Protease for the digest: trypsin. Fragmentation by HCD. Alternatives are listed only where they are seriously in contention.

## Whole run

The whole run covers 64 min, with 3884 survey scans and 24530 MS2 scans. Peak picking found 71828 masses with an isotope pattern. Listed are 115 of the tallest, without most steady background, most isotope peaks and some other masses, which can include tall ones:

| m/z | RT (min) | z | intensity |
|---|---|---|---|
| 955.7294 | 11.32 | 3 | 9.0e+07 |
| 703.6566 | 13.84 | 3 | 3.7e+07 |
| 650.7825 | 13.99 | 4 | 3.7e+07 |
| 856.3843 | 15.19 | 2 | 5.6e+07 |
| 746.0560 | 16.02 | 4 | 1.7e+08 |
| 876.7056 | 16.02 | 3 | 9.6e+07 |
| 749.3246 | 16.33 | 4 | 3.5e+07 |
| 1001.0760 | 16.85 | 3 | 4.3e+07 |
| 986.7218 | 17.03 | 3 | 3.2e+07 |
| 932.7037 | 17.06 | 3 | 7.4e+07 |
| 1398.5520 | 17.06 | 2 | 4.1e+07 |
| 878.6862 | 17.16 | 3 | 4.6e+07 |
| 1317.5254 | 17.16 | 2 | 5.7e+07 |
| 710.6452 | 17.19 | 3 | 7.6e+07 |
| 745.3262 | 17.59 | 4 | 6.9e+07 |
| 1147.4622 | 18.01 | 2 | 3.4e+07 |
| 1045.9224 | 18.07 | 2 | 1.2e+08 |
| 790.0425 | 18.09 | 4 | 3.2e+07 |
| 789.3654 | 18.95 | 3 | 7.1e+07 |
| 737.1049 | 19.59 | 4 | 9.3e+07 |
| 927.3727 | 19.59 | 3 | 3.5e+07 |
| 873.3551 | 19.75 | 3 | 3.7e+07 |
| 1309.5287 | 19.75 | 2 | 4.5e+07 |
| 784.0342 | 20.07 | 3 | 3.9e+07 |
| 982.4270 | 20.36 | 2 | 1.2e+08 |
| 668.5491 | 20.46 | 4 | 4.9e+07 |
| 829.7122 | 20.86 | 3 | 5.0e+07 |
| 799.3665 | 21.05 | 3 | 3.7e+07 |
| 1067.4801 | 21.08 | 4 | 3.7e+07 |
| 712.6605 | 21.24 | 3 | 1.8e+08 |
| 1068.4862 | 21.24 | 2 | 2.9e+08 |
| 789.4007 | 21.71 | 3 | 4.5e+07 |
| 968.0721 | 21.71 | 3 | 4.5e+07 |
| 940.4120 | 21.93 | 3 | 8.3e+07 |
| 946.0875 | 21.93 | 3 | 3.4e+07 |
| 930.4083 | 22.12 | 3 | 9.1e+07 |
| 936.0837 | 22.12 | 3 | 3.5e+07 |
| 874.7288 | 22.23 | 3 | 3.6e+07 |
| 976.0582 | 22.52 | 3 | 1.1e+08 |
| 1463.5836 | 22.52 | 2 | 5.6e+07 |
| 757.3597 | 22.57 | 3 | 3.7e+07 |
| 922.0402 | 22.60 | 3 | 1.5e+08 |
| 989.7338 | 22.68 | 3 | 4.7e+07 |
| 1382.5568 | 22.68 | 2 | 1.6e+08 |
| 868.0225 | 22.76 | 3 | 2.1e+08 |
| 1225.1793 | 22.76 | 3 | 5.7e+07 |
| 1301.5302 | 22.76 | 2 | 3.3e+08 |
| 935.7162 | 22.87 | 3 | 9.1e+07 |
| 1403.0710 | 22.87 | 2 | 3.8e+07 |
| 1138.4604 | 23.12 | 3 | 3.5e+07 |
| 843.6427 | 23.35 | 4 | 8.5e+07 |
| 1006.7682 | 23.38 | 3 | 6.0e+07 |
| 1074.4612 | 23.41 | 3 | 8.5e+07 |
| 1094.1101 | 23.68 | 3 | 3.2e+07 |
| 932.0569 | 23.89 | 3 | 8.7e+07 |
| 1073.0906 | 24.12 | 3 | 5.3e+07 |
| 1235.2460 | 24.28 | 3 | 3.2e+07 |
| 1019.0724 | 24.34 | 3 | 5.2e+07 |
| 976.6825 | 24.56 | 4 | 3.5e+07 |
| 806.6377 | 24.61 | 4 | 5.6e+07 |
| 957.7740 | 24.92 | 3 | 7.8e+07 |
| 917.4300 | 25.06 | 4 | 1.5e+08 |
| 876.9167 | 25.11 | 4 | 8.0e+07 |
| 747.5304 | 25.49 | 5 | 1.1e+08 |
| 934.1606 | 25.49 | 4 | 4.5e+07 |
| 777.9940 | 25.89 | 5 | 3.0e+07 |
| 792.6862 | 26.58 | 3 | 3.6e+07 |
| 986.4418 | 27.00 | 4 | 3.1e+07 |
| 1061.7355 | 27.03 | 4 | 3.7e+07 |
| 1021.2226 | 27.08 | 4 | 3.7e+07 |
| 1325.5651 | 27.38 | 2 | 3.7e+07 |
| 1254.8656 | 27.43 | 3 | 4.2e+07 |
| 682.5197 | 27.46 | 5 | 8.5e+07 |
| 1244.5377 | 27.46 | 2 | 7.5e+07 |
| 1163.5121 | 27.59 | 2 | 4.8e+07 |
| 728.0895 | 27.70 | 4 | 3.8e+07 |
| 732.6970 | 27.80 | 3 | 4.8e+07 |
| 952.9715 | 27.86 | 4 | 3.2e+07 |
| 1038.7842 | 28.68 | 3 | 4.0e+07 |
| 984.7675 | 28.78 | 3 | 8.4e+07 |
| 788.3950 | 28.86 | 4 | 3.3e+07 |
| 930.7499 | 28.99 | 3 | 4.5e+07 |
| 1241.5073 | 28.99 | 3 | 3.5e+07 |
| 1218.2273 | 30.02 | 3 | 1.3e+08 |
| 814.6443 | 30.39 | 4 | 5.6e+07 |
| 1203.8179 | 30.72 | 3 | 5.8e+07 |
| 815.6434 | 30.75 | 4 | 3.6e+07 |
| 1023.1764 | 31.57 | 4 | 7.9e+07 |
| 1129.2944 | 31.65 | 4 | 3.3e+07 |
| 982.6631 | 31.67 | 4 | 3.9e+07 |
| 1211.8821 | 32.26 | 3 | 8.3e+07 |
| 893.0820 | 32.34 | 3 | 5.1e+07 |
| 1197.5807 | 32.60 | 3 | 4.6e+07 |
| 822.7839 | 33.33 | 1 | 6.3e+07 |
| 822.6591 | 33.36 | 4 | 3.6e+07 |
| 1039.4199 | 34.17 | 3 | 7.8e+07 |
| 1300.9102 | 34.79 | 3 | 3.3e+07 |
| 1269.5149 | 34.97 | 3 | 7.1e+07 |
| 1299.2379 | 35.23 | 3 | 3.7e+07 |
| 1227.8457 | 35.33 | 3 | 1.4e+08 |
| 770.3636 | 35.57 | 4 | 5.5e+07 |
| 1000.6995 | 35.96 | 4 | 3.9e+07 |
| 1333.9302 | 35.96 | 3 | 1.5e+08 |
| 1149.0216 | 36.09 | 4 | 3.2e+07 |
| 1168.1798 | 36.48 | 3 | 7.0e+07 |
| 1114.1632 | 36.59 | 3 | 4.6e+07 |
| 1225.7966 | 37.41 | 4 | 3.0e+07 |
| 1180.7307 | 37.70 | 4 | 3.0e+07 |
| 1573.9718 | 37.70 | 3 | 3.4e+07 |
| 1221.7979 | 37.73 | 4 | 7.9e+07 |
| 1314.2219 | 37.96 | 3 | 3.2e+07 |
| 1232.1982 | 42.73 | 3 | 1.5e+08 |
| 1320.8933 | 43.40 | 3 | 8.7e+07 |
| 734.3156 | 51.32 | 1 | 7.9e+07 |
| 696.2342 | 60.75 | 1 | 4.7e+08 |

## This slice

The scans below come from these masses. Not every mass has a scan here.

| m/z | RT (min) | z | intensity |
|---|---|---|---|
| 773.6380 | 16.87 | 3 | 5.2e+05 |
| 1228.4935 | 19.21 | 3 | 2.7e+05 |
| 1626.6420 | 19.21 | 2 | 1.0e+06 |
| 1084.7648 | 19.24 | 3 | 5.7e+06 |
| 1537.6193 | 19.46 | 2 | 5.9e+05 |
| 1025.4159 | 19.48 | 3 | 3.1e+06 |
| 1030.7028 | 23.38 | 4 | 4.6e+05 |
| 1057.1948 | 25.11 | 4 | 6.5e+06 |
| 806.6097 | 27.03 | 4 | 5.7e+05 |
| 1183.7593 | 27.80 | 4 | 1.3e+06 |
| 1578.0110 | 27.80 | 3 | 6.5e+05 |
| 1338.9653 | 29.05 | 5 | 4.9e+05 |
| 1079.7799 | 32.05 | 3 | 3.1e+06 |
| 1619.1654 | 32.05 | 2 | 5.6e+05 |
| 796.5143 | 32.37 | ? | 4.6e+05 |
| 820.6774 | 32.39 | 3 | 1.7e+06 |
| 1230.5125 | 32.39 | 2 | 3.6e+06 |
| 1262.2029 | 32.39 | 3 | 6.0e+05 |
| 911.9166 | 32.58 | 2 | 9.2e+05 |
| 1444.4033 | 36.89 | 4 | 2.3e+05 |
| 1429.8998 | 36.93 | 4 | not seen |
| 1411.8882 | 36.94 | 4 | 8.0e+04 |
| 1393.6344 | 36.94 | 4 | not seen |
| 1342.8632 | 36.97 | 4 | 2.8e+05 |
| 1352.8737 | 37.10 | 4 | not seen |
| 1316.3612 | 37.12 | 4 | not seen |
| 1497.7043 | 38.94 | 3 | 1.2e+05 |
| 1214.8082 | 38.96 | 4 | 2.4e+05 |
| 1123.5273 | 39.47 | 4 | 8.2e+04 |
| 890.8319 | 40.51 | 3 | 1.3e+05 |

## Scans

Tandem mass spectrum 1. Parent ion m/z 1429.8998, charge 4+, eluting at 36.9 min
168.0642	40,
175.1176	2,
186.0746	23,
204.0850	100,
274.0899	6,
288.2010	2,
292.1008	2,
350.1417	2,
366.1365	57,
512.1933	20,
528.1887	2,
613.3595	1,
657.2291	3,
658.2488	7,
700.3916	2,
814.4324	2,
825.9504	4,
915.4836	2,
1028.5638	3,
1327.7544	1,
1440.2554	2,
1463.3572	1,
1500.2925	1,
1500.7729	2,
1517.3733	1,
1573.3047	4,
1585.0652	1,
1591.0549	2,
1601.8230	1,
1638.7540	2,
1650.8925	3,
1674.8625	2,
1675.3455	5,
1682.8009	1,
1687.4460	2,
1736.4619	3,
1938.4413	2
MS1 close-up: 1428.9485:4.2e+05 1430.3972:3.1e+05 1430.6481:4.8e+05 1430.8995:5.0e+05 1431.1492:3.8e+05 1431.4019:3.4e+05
Peptide matches:
1) RSNYTPITNVPPEVTVLTNSPVELR plus an N-glycan near 2920 Da; its composition is open (0.90)
Fragment annotation:
ion	m/z
ox HexNAc-2H2O	168.0642
y1	175.1176
ox HexNAc-H2O	186.0746
ox HexNAc	204.0850
ox NeuAc-H2O	274.0899
y2	288.2010
ox NeuAc	292.1008
ox HexHexNAc	366.1365
ox HexHexNAcFuc	512.1933
ox Hex2HexNAc	528.1887
y5	613.3595
ox HexHexNAcNeuAc	657.2291
y6	700.3916
y7	814.4324
y15 2+	825.9504
y8	915.4836
y9	1028.5638
y12	1327.7544
Y1+Fuc 2+	1573.3047
Y2 2+	1601.8230
y15	1650.8925

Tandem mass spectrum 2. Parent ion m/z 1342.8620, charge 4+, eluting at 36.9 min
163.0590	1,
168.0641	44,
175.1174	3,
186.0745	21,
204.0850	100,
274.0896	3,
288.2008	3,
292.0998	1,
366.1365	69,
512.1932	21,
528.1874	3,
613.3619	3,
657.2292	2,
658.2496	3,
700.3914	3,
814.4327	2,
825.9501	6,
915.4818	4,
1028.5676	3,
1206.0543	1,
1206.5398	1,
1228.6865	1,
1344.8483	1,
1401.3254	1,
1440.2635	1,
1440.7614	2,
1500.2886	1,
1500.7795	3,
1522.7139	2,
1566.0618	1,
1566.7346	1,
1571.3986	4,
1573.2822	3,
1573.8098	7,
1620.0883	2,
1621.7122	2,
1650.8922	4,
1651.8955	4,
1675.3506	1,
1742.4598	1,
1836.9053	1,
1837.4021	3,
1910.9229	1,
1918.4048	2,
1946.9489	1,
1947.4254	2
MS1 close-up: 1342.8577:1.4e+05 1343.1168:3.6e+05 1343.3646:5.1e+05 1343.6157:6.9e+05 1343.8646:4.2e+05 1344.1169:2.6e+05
Peptide matches: no confident match

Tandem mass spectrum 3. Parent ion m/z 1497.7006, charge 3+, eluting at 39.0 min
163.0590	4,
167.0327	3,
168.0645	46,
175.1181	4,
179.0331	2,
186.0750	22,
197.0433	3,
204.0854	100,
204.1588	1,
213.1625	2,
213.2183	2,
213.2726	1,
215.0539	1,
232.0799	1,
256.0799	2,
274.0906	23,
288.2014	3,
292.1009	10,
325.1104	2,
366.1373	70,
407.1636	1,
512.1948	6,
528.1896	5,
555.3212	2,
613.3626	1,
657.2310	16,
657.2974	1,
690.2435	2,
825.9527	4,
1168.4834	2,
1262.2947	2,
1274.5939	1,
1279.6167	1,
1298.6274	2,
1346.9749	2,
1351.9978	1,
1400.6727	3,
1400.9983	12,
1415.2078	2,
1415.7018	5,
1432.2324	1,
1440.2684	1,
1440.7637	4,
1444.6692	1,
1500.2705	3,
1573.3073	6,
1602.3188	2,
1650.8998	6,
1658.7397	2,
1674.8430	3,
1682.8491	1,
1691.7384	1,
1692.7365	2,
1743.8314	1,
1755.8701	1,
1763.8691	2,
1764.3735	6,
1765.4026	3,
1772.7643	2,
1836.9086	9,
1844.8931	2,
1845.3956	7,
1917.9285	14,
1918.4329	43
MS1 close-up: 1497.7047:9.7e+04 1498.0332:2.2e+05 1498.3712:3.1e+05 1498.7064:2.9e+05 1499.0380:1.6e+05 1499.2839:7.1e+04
Peptide matches: no reliable match

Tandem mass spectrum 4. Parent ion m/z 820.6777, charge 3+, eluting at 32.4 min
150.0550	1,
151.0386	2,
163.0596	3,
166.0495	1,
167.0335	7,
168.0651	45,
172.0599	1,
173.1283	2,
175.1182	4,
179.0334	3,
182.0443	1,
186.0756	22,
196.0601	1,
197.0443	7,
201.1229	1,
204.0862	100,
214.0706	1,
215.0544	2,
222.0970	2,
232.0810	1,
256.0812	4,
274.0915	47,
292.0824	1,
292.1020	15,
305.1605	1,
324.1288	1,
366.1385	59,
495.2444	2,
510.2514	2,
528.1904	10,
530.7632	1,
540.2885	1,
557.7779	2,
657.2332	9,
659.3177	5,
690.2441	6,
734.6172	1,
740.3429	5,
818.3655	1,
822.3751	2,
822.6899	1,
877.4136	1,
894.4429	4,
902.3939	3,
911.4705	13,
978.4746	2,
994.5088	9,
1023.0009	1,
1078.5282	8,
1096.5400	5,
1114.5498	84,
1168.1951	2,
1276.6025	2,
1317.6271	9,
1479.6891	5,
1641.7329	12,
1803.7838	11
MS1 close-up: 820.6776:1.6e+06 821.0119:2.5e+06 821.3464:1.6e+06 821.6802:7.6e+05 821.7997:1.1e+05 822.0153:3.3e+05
Peptide matches:
1) N(+1548.54)GSLFAFR (0.90)
Fragment annotation:
ion	m/z
ox HexNAc-2H2O	168.0651
int SL-CO	173.1283
y1	175.1182
ox HexNAc-H2O	186.0756
int SL	201.1229
ox HexNAc	204.0862
ox NeuAc-H2O	274.0915
ox NeuAc	292.1020
y2-NH3	305.1605
ox HexHexNAc	366.1385
ox Hex2HexNAc	528.1904
y4	540.2885
Y1 2+	557.7779
ox HexHexNAcNeuAc	657.2332
Y2 2+	659.3177
Y3 2+	740.3429
Y5 2+	902.3939
Y0	911.4705
Y1	1114.5498
Y2	1317.6271
Y3	1479.6891
Y4	1641.7329
Y5	1803.7838

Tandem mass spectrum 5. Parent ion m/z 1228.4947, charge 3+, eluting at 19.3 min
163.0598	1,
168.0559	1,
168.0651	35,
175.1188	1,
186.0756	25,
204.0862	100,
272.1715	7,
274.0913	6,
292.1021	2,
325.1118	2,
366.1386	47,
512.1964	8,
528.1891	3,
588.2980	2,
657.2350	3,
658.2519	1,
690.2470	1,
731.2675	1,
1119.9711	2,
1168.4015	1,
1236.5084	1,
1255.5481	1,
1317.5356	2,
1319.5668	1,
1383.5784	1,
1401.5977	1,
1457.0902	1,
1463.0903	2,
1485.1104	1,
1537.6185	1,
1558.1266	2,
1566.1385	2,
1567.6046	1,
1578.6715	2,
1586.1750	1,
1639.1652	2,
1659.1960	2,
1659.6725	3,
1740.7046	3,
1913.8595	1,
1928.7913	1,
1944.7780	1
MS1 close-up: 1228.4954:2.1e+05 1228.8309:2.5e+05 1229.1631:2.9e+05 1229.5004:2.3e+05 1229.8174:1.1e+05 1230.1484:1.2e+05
Peptide matches: not identified

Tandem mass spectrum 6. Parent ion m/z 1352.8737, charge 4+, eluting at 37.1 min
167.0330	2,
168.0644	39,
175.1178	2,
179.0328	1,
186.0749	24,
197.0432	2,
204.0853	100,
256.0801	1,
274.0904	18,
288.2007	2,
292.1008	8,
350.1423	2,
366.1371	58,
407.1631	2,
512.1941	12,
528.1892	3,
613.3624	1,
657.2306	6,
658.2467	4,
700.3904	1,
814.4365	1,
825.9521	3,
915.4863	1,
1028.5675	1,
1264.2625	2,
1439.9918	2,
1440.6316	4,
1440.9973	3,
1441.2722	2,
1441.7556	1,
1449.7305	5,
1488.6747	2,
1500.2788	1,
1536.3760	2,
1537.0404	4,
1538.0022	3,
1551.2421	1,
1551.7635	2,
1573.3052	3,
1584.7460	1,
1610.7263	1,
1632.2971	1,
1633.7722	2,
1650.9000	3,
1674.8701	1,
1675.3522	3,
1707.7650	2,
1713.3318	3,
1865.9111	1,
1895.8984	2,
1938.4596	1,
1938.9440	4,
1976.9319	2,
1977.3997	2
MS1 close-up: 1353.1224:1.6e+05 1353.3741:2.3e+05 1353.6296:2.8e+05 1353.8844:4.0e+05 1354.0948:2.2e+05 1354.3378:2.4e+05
Peptide matches:
1) RSNYTPITNVPPEVTVLTNSPVELR plus an N-glycan near 2612 Da; its composition is open (0.90)
Fragment annotation:
ion	m/z
ox HexNAc-2H2O	168.0644
y1	175.1178
ox HexNAc-H2O	186.0749
ox HexNAc	204.0853
ox NeuAc-H2O	274.0904
y2	288.2007
ox NeuAc	292.1008
ox HexHexNAc	366.1371
ox HexHexNAcFuc	512.1941
ox Hex2HexNAc	528.1892
y5	613.3624
ox HexHexNAcNeuAc	657.2306
y6	700.3904
y7	814.4365
y15 2+	825.9521
y8	915.4863
y9	1028.5675
Y1 2+	1500.2788
b14-NH3	1551.7635
Y1+Fuc 2+	1573.3052
y15	1650.9000

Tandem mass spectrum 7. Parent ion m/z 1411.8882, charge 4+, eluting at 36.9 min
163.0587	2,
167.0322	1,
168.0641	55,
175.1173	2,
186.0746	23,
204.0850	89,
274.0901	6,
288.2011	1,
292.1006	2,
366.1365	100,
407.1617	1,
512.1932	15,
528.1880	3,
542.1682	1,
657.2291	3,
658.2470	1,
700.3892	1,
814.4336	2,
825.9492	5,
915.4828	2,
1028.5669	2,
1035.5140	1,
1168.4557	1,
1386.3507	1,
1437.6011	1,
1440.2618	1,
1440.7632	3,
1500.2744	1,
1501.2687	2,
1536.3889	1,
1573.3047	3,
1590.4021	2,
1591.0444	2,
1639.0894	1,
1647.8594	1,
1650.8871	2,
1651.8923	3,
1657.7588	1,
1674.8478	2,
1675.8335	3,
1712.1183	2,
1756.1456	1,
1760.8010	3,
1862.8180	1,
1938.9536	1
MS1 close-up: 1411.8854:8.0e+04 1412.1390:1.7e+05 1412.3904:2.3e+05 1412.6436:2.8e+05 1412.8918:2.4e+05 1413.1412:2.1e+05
Peptide matches:
1) RSNYTPITNVPPEVTVLTNSPVELR carrying about 2848 Da of N-glycan of unsettled composition (0.90)
Fragment annotation:
ion	m/z
ox HexNAc-2H2O	168.0641
y1	175.1173
ox HexNAc-H2O	186.0746
ox HexNAc	204.0850
y2	288.2011
ox HexHexNAc	366.1365
ox HexHexNAcFuc	512.1932
ox Hex2HexNAc	528.1880
y6	700.3892
y7	814.4336
y15 2+	825.9492
y8	915.4828
y9	1028.5669
Y1 2+	1500.2744
Y1+Fuc 2+	1573.3047
y15	1650.8871
y15 iso1	1651.8923
Y2+Fuc 2+	1674.8478

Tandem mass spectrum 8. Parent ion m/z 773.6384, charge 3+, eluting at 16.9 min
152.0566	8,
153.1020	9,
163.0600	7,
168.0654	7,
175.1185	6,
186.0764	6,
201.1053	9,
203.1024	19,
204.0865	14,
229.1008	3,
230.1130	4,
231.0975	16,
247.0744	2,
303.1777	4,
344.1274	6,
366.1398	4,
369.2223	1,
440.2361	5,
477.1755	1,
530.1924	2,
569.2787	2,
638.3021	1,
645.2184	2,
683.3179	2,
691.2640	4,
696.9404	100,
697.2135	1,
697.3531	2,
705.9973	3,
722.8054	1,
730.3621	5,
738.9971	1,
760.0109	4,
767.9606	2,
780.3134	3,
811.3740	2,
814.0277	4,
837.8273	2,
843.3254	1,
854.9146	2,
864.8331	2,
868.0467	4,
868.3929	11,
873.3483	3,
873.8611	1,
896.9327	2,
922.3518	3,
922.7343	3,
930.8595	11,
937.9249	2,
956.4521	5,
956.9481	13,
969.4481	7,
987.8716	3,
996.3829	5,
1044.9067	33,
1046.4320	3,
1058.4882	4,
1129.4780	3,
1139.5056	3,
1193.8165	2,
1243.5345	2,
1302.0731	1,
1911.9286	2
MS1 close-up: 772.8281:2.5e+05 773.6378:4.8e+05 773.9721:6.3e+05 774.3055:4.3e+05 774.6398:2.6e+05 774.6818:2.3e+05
Peptide matches:
1) TEPMDADDSNNC(+57.02)TGQNEHQR (0.99)
Fragment annotation:
ion	m/z
y1	175.1185
a2	203.1024
b2	231.0975
y2	303.1777
int PMD	344.1274
y3	440.2361
int PMDAD	530.1924
y4	569.2787
int PMDADD	645.2184
y5	683.3179
y18 3+	696.9404
y12 2+	722.8054
p-NH3 3+	767.9606
y13 2+	780.3134
y6	811.3740
y14 2+	837.8273
y15-NH3 2+	864.8331
y7	868.3929
y15 2+	873.3483
y16-NH3 2+	922.3518
y16 2+	930.8595
y8	969.4481
y17-NH3 2+	987.8716
y17 2+	996.3829
y18 2+	1044.9067
y9	1129.4780

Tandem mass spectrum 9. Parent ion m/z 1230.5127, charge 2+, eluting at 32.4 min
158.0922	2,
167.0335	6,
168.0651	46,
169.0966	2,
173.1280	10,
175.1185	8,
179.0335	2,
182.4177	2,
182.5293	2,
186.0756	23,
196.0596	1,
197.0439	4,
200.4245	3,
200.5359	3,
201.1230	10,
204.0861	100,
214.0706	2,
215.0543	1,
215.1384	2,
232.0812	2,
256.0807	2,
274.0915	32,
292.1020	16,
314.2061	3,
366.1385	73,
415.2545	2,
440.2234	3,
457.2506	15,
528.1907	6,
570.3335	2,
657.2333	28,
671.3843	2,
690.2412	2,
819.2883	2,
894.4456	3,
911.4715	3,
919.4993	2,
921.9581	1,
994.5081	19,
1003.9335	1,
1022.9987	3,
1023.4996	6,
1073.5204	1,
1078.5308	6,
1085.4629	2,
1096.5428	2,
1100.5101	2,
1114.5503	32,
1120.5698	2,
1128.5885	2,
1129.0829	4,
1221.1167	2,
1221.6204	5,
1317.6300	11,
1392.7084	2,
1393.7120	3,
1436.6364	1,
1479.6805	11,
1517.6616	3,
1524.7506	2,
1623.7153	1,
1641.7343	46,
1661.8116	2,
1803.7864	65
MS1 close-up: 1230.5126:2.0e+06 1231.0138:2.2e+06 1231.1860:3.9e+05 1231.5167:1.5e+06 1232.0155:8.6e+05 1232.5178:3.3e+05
Peptide matches: no confident match

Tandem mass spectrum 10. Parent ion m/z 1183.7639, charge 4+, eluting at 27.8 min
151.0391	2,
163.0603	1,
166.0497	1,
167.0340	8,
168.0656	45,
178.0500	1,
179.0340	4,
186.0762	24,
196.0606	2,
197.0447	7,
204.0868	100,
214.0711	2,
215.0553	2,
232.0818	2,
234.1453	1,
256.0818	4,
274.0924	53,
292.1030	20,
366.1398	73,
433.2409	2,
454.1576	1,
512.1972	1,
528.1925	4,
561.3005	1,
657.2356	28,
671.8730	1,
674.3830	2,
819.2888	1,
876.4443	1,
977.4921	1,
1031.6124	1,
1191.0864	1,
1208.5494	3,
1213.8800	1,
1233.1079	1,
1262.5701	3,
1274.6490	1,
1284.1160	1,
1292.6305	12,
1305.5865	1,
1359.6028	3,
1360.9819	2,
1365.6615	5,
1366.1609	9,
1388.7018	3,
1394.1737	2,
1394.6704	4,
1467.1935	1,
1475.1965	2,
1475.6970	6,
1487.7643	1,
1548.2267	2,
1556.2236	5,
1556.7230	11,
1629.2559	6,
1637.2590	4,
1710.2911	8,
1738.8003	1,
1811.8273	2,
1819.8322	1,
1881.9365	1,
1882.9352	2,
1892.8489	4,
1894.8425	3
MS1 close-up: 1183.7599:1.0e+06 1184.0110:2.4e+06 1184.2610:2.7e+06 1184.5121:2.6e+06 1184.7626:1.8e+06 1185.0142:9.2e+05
Peptide matches:
1) NNATVHEQVGGPSLTSDLQAQSK plus an N-glycan near 2351 Da; its composition is open (0.90)
Fragment annotation:
ion	m/z
ox HexNAc-2H2O	168.0656
ox HexNAc-H2O	186.0762
ox HexNAc	204.0868
y2	234.1453
ox NeuAc-H2O	274.0924
ox NeuAc	292.1030
ox HexHexNAc	366.1398
y4	433.2409
ox HexHexNAcFuc	512.1972
ox Hex2HexNAc	528.1925
y5	561.3005
ox HexHexNAcNeuAc	657.2356
y6	674.3830
y8	876.4443
y9	977.4921
Y0 2+	1191.0864
y12	1274.6490
Y1 2+	1292.6305
Y1+Fuc 2+	1365.6615
Y1+Fuc 2+ iso1	1366.1609
y14	1388.7018
Y2 2+	1394.1737
Y2 2+ iso1	1394.6704
Y2+Fuc 2+	1467.1935
Y3 2+	1475.1965
Y3 2+ iso1	1475.6970
y15	1487.7643
Y4 2+	1556.2236
Y4 2+ iso1	1556.7230
Y5 2+	1637.2590
y18	1881.9365
y18 iso1	1882.9352

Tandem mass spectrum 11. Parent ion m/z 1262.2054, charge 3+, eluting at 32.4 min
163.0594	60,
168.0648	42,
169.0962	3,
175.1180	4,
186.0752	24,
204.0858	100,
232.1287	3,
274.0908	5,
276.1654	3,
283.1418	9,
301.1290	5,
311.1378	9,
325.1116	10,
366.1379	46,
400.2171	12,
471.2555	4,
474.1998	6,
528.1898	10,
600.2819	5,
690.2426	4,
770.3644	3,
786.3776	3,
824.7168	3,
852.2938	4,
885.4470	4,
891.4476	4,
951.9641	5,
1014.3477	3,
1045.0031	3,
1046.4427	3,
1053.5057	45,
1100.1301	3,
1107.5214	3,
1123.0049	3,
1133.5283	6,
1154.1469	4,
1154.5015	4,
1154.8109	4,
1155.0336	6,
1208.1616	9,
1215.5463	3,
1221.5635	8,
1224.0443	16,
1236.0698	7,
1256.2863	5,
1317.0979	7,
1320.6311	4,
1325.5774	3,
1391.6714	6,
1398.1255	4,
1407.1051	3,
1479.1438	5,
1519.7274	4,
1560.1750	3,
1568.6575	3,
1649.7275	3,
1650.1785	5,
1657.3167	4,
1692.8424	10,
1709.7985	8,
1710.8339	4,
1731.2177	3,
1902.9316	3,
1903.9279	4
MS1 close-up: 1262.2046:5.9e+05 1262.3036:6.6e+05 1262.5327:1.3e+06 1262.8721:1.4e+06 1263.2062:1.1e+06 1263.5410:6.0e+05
Peptide matches:
1) YFYLQAVNSEGQNLTR carrying about 1882 Da of N-glycan of unsettled composition (0.90)
Fragment annotation:
ion	m/z
ox HexNAc-2H2O	168.0648
y1	175.1180
ox HexNAc-H2O	186.0752
ox HexNAc	204.0858
ox NeuAc-H2O	274.0908
y2	276.1654
a2	283.1418
b2	311.1378
ox HexHexNAc	366.1379
b3	474.1998
ox Hex2HexNAc	528.1898
Y2 3+	770.3644
b6	786.3776
b7	885.4470
Y0 2+	951.9641
Y1 2+	1053.5057
Y2 2+	1155.0336
Y3 2+	1236.0698
Y4 2+	1317.0979
Y5 2+	1398.1255
Y0	1902.9316
Y0 iso1	1903.9279

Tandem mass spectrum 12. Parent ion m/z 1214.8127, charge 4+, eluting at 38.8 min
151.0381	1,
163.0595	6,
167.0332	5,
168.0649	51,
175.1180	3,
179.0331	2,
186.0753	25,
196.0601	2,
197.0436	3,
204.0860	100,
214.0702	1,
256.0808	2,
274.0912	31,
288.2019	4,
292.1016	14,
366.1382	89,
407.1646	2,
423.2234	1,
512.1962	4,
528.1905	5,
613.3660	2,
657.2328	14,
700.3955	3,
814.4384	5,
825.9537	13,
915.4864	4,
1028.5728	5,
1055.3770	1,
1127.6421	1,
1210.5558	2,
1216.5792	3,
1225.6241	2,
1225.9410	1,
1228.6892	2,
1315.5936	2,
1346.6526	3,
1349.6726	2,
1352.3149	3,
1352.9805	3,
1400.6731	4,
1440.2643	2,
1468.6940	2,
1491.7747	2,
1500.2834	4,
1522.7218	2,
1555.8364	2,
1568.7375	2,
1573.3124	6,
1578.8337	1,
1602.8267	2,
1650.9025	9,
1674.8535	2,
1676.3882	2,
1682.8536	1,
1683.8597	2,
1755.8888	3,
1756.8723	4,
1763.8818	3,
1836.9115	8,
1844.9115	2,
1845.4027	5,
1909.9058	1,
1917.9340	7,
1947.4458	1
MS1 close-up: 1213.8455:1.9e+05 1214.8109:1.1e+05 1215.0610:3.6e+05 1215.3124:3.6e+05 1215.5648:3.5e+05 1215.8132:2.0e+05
Peptide matches:
1) RSN(+2059.73)YTPITNVPPEVTVLTNSPVELR (0.90)
Fragment annotation:
ion	m/z
ox HexNAc-2H2O	168.0649
y1	175.1180
ox HexNAc-H2O	186.0753
ox HexNAc	204.0860
ox NeuAc-H2O	274.0912
y2	288.2019
ox NeuAc	292.1016
ox HexHexNAc	366.1382
int VPPE	423.2234
ox HexHexNAcFuc	512.1962
ox Hex2HexNAc	528.1905
y5	613.3660
ox HexHexNAcNeuAc	657.2328
y6	700.3955
y7	814.4384
y15 2+	825.9537
y8	915.4864
y9	1028.5728
y10	1127.6421
b11-H2O	1225.6241
y11	1228.6892
Y1 2+	1500.2834
Y1+Fuc 2+	1573.3124
y15	1650.9025
Y2+Fuc 2+	1674.8535
Y3 2+	1682.8536
Y4 2+	1763.8818
Y5 2+	1844.9115
Y5 2+ iso1	1845.4027

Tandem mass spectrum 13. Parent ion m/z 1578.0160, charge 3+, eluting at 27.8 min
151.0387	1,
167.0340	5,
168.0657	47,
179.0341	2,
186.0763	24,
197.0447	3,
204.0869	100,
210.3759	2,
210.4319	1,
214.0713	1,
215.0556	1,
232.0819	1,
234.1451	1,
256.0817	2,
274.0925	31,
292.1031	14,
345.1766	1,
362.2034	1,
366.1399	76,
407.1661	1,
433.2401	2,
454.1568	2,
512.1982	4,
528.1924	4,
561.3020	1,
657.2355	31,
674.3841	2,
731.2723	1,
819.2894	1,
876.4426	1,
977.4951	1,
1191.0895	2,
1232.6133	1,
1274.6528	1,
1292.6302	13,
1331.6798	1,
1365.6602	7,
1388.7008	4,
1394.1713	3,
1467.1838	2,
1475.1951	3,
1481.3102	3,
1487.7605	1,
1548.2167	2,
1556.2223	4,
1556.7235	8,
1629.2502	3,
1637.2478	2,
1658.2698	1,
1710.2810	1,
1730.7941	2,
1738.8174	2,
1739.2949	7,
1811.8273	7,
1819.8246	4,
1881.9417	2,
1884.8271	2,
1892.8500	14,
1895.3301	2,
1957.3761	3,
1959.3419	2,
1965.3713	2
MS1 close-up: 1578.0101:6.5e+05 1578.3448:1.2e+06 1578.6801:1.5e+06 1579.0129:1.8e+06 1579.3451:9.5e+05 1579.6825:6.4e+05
Peptide matches:
1) NNATVHEQVGGPSLTSDLQAQSK carrying about 2351 Da of N-glycan of unsettled composition (0.90)
Fragment annotation:
ion	m/z
ox HexNAc-2H2O	168.0657
ox HexNAc-H2O	186.0763
ox HexNAc	204.0869
y2	234.1451
ox NeuAc-H2O	274.0925
ox NeuAc	292.1031
y3-NH3	345.1766
y3	362.2034
ox HexHexNAc	366.1399
y4	433.2401
ox HexHexNAcFuc	512.1982
ox Hex2HexNAc	528.1924
y5	561.3020
ox HexHexNAcNeuAc	657.2355
y6	674.3841
y8	876.4426
y9	977.4951
Y0 2+	1191.0895
y12	1274.6528
Y1 2+	1292.6302
y13	1331.6798
Y1+Fuc 2+	1365.6602
y14	1388.7008
Y2 2+	1394.1713
Y2+Fuc 2+	1467.1838
Y3 2+	1475.1951
y15	1487.7605
Y4 2+	1556.2223
Y4 2+ iso1	1556.7235
Y5 2+	1637.2478
y18	1881.9417

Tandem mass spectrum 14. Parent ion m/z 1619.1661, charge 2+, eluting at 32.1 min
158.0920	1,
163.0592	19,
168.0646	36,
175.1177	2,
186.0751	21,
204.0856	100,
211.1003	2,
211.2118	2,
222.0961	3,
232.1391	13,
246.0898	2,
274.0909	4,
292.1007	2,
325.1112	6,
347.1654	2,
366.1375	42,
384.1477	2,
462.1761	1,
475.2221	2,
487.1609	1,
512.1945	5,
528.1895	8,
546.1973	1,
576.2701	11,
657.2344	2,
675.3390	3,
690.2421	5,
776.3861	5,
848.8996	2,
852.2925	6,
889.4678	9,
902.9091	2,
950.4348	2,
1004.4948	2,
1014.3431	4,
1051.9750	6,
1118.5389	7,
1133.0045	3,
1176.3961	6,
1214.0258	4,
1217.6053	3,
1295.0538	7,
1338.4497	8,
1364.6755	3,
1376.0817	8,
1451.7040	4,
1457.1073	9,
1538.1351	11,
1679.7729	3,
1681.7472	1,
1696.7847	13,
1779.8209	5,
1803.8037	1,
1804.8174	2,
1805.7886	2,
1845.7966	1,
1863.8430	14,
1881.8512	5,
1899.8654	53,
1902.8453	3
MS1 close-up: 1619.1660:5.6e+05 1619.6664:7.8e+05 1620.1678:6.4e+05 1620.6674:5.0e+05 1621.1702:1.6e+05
Peptide matches:
1) NMSFVNDLTVTQDGR with an N-glycan of about 1541 Da, composition not settled (0.90)
Fragment annotation:
ion	m/z
y1-NH3	158.0920
ox HexNAc-2H2O	168.0646
y1	175.1177
ox HexNAc-H2O	186.0751
ox HexNAc	204.0856
y2	232.1391
b2	246.0898
y3	347.1654
ox HexHexNAc	366.1375
b4-H2O	462.1761
y4	475.2221
ox Hex2HexNAc	528.1895
y5	576.2701
y6	675.3390
y7	776.3861
Y0 2+	848.8996
y8	889.4678
Y1 2+	950.4348
y9	1004.4948
Y2 2+	1051.9750
y10	1118.5389
Y3 2+	1133.0045
Y4 2+	1214.0258
y11	1217.6053
Y5 2+	1295.0538
y12	1364.6755
y13	1451.7040
Y0	1696.7847
Y1	1899.8654

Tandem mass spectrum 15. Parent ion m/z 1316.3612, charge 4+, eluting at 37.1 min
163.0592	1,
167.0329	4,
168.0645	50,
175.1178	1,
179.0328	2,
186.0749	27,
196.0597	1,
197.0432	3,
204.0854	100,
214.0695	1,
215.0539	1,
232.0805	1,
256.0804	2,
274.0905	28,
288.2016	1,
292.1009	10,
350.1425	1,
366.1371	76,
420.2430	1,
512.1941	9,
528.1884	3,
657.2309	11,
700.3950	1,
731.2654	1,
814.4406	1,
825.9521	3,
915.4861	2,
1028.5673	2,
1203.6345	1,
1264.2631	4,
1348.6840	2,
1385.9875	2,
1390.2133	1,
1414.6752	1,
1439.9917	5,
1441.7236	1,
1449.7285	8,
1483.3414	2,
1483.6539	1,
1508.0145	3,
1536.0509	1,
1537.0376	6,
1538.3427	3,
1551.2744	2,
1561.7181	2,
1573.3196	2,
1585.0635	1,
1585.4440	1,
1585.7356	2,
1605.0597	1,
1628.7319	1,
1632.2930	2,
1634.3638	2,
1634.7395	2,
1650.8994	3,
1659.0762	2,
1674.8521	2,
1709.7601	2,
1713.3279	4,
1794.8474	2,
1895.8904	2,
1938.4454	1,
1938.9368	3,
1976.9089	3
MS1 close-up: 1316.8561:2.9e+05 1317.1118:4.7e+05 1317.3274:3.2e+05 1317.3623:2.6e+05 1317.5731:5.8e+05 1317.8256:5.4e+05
Peptide matches:
1) RSNYTPITNVPPEVTVLTNSPVELR, glycosylated (about 2466 Da of glycan, composition uncertain) (0.90)
Fragment annotation:
ion	m/z
ox HexNAc-2H2O	168.0645
y1	175.1178
ox HexNAc-H2O	186.0749
ox HexNAc	204.0854
ox NeuAc-H2O	274.0905
y2	288.2016
ox NeuAc	292.1009
ox HexHexNAc	366.1371
ox HexHexNAcFuc	512.1941
ox Hex2HexNAc	528.1884
ox HexHexNAcNeuAc	657.2309
y6	700.3950
y7	814.4406
y15 2+	825.9521
y8	915.4861
y9	1028.5673
Y1+Fuc 2+	1573.3196
y15	1650.8994
Y2+Fuc 2+	1674.8521

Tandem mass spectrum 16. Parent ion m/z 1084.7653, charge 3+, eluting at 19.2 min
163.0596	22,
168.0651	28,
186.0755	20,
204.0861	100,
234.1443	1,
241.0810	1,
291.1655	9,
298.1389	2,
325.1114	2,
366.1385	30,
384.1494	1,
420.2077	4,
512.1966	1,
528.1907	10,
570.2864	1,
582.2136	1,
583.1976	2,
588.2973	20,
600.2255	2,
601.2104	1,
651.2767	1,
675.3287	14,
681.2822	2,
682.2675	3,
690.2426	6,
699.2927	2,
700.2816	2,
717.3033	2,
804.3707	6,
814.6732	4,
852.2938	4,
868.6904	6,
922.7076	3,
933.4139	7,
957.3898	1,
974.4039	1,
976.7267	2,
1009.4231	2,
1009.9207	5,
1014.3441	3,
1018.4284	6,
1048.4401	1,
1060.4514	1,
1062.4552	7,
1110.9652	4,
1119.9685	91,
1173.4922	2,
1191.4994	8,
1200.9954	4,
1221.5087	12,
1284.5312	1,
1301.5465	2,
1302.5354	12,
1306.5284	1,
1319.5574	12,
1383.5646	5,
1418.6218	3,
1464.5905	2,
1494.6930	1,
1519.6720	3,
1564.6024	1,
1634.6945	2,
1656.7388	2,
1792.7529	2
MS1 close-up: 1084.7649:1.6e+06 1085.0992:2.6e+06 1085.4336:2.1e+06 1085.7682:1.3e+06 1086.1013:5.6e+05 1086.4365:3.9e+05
Peptide matches:
1) ENGTDTVQEEEESPAEGSK with an N-glycan of about 1216 Da, composition not settled (0.90)
Fragment annotation:
ion	m/z
ox HexNAc-2H2O	168.0651
ox HexNAc-H2O	186.0755
ox HexNAc	204.0861
y2	234.1443
y3	291.1655
int PAE	298.1389
ox HexHexNAc	366.1385
b4-H2O	384.1494
y4	420.2077
ox Hex2HexNAc	528.1907
y6-H2O	570.2864
y6	588.2973
b6-H2O	600.2255
b6-NH3	601.2104
y12-H2O 2+	651.2767
y7	675.3287
b7-H2O	699.2927
b7-NH3	700.2816
b7	717.3033
y8	804.3707
Y2 3+	814.6732
Y3 3+	868.6904
Y4 3+	922.7076
y9	933.4139
b9	974.4039
Y5 3+	976.7267
Y0 2+	1018.4284
y10	1062.4552
Y1 2+	1119.9685
y11-H2O	1173.4922
y11	1191.4994
Y2 2+	1221.5087
y12-H2O	1301.5465
y12-NH3	1302.5354
y12	1319.5574
Y4 2+	1383.5646
y13	1418.6218
Y5 2+	1464.5905
y14	1519.6720
y15	1634.6945
y17	1792.7529

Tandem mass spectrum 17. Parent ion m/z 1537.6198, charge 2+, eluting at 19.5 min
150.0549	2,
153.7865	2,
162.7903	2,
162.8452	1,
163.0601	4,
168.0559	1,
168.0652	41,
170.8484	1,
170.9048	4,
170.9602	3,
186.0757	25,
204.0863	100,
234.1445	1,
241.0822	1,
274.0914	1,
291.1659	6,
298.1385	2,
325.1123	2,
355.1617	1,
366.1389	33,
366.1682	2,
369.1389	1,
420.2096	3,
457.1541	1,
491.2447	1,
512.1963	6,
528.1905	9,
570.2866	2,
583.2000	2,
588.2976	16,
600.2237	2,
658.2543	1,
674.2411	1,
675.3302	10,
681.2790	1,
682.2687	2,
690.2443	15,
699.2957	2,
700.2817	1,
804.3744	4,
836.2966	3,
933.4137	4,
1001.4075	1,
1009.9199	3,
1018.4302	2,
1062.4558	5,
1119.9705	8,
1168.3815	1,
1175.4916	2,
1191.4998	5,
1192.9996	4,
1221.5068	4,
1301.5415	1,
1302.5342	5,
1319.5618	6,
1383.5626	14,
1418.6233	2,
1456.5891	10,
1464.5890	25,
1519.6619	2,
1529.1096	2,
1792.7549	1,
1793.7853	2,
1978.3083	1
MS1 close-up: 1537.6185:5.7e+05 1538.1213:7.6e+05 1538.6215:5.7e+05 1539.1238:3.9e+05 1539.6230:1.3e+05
Peptide matches:
1) EN(+1038.38)GTDTVQEEEESPAEGSK (0.90)
Fragment annotation:
ion	m/z
ox HexNAc-2H2O	168.0652
ox HexNAc-H2O	186.0757
ox HexNAc	204.0863
y2	234.1445
y3	291.1659
int PAE	298.1385
int PAEG	355.1617
ox HexHexNAc	366.1389
y4	420.2096
y5	491.2447
ox HexHexNAcFuc	512.1963
ox Hex2HexNAc	528.1905
y6-H2O	570.2866
y6	588.2976
b6-H2O	600.2237
y7	675.3302
b7-H2O	699.2957
b7-NH3	700.2817
y8	804.3744
y9	933.4137
Y0 2+	1018.4302
y10	1062.4558
Y1 2+	1119.9705
y11	1191.4998
Y1+Fuc 2+	1192.9996
Y2 2+	1221.5068
y12-H2O	1301.5415
y12-NH3	1302.5342
y12	1319.5618
Y4 2+	1383.5626
y13	1418.6233
Y5 2+	1464.5890
y14	1519.6619
y17	1792.7549

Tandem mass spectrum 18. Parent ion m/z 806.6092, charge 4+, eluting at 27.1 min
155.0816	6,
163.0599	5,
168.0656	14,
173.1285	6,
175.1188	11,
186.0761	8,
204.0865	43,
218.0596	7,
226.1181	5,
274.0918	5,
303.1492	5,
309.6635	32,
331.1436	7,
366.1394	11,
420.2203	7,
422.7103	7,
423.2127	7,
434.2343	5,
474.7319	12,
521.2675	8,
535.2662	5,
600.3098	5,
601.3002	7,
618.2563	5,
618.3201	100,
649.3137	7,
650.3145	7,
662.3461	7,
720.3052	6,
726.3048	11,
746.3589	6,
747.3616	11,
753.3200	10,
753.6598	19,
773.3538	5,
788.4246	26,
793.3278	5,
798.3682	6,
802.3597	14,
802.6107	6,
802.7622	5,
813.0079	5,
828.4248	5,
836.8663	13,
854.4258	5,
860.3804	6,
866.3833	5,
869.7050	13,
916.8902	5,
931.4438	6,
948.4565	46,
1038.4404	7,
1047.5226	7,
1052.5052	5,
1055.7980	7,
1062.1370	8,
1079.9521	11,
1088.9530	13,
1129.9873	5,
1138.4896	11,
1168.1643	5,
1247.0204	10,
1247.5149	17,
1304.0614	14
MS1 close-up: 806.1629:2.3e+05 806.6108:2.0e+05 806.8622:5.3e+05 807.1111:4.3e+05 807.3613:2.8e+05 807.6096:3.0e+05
Peptide matches:
1) GGSLTHTYTHIESC(+57.02)QC(+57.02)QDTVC(+57.02)GLPTGTSR (0.90)
Fragment annotation:
ion	m/z
y1	175.1188
int C(+57.02)G	218.0596
y6 2+	309.6635
int C(+57.02)GL	331.1436
y4	420.2203
y9 2+	474.7319
y5	521.2675
b6-H2O	535.2662
y6-H2O	600.3098
y6	618.3201
b12 2+	649.3137
b19 3+	726.3048
y8	788.4246
p-NH3 4+	802.3597
p-NH3 4+ iso1	802.6107
b15 2+	836.8663
b16 2+	916.8902
y9	948.4565
y10	1047.5226
b19-H2O 2+	1079.9521
b19 2+	1088.9530
b20 2+	1138.4896
b22 2+	1247.0204
b22 2+ iso1	1247.5149

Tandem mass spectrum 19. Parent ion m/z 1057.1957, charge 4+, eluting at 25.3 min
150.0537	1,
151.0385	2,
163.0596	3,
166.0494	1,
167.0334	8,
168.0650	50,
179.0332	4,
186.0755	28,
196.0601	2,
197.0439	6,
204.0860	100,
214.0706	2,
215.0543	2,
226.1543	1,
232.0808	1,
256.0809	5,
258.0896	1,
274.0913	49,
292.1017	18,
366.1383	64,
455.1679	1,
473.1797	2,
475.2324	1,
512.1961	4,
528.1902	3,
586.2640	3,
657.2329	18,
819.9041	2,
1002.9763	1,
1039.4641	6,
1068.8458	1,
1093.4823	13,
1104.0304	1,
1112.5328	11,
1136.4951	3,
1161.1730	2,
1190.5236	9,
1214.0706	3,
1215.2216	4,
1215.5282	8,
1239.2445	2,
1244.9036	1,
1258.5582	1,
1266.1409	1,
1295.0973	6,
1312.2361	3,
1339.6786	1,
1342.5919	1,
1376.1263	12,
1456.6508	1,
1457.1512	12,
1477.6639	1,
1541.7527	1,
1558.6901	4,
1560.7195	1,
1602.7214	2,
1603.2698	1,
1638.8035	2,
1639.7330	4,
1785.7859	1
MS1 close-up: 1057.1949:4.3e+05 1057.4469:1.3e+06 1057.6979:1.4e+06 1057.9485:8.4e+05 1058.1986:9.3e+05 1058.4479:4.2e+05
Peptide matches: no peptide assigned

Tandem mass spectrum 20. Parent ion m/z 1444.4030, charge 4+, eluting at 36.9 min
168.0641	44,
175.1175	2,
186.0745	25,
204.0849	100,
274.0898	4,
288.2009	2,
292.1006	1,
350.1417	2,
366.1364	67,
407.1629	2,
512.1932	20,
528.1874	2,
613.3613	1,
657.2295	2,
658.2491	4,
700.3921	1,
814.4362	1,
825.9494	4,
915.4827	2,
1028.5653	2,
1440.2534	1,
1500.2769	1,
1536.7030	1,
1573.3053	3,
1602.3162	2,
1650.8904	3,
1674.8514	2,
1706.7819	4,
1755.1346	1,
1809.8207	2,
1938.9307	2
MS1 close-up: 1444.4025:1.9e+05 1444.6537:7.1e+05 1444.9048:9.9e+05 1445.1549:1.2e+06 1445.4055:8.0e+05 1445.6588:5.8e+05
Peptide matches:
1) RSNYTPITNVPPEVTVLTNSPVELR carrying about 2977 Da of N-glycan of unsettled composition, taking the precursor as the M+1 isotope peak (0.90)
Fragment annotation:
ion	m/z
ox HexNAc-2H2O	168.0641
y1	175.1175
ox HexNAc-H2O	186.0745
ox HexNAc	204.0849
ox NeuAc-H2O	274.0898
y2	288.2009
ox NeuAc	292.1006
ox HexHexNAc	366.1364
ox HexHexNAcFuc	512.1932
ox Hex2HexNAc	528.1874
y5	613.3613
ox HexHexNAcNeuAc	657.2295
y6	700.3921
y7	814.4362
y15 2+	825.9494
y8	915.4827
y9	1028.5653
Y1 2+	1500.2769
Y1+Fuc 2+	1573.3053
y15	1650.8904
Y2+Fuc 2+	1674.8514

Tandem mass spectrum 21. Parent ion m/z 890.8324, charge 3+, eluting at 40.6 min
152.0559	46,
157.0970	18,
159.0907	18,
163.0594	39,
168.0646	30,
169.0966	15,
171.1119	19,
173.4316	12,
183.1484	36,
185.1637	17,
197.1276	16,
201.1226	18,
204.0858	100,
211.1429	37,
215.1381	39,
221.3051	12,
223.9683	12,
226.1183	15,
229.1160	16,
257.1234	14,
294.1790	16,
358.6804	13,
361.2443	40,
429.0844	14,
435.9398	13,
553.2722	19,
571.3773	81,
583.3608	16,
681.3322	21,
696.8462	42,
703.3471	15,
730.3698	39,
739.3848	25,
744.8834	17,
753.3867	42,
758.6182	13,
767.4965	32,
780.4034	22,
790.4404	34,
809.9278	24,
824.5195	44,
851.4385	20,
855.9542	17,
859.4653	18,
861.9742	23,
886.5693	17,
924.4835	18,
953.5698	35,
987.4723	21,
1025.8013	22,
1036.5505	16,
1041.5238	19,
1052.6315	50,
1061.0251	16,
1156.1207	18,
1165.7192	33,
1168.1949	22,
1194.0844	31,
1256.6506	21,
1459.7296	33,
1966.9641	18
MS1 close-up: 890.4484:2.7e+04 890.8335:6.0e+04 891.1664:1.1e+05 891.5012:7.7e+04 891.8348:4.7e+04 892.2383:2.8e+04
Peptide matches:
1) STHNLQVAALDANGIIVEGPVPITIK (0.90)
Fragment annotation:
ion	m/z
int PVP	294.1790
y3	361.2443
b5	553.2722
y5	571.3773
y11 2+	583.3608
b6	681.3322
b14 2+	696.8462
b15-NH3 2+	744.8834
b15 2+	753.3867
y7	767.4965
b7	780.4034
b16 2+	809.9278
y8	824.5195
b8	851.4385
b17 2+	859.4653
y9	953.5698
y10	1052.6315
y11	1165.7192

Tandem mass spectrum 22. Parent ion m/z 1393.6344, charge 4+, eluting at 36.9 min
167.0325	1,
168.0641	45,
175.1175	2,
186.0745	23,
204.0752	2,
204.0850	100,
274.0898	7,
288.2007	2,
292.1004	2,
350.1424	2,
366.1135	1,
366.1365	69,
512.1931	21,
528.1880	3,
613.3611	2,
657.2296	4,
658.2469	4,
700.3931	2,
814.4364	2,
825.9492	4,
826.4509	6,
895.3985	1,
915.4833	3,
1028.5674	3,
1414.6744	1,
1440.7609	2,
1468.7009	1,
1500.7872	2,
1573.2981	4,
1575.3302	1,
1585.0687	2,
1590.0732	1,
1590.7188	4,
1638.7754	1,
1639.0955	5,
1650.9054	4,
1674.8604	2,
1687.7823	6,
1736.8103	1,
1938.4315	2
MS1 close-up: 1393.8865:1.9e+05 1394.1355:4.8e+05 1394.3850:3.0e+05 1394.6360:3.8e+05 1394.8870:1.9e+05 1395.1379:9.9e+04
Peptide matches: no peptide assigned

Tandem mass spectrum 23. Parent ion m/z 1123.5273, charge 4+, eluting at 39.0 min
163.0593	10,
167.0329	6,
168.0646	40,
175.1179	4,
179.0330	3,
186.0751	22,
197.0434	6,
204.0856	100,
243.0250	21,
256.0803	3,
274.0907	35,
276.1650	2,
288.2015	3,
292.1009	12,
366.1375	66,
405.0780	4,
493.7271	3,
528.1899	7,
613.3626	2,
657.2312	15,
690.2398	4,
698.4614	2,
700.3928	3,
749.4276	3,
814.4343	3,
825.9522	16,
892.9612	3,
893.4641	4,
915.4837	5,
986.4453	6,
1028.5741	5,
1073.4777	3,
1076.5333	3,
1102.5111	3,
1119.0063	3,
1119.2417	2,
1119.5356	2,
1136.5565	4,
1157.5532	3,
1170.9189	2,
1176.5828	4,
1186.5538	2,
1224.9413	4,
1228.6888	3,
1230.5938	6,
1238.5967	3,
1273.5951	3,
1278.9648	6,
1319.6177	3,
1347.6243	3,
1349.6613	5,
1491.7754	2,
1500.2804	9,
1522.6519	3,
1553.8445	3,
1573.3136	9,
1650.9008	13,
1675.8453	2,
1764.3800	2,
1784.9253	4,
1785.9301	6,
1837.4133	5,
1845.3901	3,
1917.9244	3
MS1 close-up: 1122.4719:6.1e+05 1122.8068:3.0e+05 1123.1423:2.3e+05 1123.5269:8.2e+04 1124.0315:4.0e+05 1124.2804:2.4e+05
Peptide matches:
1) RSN(+1694.60)YTPITNVPPEVTVLTNSPVELR (0.90)
Fragment annotation:
ion	m/z
ox HexNAc-2H2O	168.0646
y1	175.1179
ox HexNAc-H2O	186.0751
ox HexNAc	204.0856
ox NeuAc-H2O	274.0907
y2	288.2015
ox NeuAc	292.1009
ox HexHexNAc	366.1375
ox Hex2HexNAc	528.1899
y5	613.3626
ox HexHexNAcNeuAc	657.2312
y6	700.3928
y7	814.4343
y15 2+	825.9522
y8	915.4837
y9	1028.5741
y11	1228.6888
Y1 2+	1500.2804
y14	1553.8445
Y1+Fuc 2+	1573.3136
y15	1650.9008

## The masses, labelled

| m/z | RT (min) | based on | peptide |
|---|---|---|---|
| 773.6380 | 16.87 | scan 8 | TEPMDADDSNNC(+57.02)TGQNEHQR |
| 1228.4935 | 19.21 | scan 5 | no label |
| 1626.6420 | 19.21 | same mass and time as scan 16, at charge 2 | ENGTDTVQEEEESPAEGSK with an N-glycan of about 1216 Da, composition not settled |
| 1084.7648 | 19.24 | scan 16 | ENGTDTVQEEEESPAEGSK carrying about 1216 Da of N-glycan of unsettled composition |
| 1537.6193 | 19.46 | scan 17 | EN(+1038.38)GTDTVQEEEESPAEGSK |
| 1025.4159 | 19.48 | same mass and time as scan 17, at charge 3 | EN(+1038.38)GTDTVQEEEESPAEGSK |
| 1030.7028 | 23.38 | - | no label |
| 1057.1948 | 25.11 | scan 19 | no label |
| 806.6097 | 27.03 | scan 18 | GGSLTHTYTHIESC(+57.02)QC(+57.02)QDTVC(+57.02)GLPTGTSR |
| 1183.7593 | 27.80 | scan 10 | NNATVHEQVGGPSLTSDLQAQSK with an N-glycan of about 2351 Da, composition not settled |
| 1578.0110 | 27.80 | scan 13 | NNATVHEQVGGPSLTSDLQAQSK carrying about 2351 Da of N-glycan of unsettled composition |
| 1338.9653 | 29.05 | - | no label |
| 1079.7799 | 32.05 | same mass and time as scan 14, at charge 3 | NMSFVNDLTVTQDGR, glycosylated (about 1541 Da of glycan, composition uncertain) |
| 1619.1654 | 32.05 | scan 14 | NMSFVNDLTVTQDGR carrying about 1541 Da of N-glycan of unsettled composition |
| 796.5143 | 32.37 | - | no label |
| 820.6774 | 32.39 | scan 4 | N(+1548.54)GSLFAFR |
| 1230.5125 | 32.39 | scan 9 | no label |
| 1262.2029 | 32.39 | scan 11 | YFYLQAVNSEGQNLTR plus an N-glycan near 1882 Da; its composition is open |
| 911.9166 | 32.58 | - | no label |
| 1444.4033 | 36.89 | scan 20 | RSNYTPITNVPPEVTVLTNSPVELR with an N-glycan of about 2977 Da, composition not settled, taking the precursor as the M+1 isotope peak |
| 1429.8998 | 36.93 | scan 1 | RSNYTPITNVPPEVTVLTNSPVELR plus an N-glycan near 2920 Da; its composition is open |
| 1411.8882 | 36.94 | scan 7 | RSNYTPITNVPPEVTVLTNSPVELR plus an N-glycan near 2848 Da; its composition is open |
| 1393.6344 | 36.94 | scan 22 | no label |
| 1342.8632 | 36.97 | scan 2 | no label |
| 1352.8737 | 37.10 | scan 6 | RSNYTPITNVPPEVTVLTNSPVELR with an N-glycan of about 2612 Da, composition not settled |
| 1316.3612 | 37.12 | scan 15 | RSNYTPITNVPPEVTVLTNSPVELR plus an N-glycan near 2466 Da; its composition is open |
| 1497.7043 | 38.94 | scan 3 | no label |
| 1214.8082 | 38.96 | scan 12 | RSN(+2059.73)YTPITNVPPEVTVLTNSPVELR |
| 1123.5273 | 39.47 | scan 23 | RSN(+1694.60)YTPITNVPPEVTVLTNSPVELR |
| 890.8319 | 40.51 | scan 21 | STHNLQVAALDANGIIVEGPVPITIK |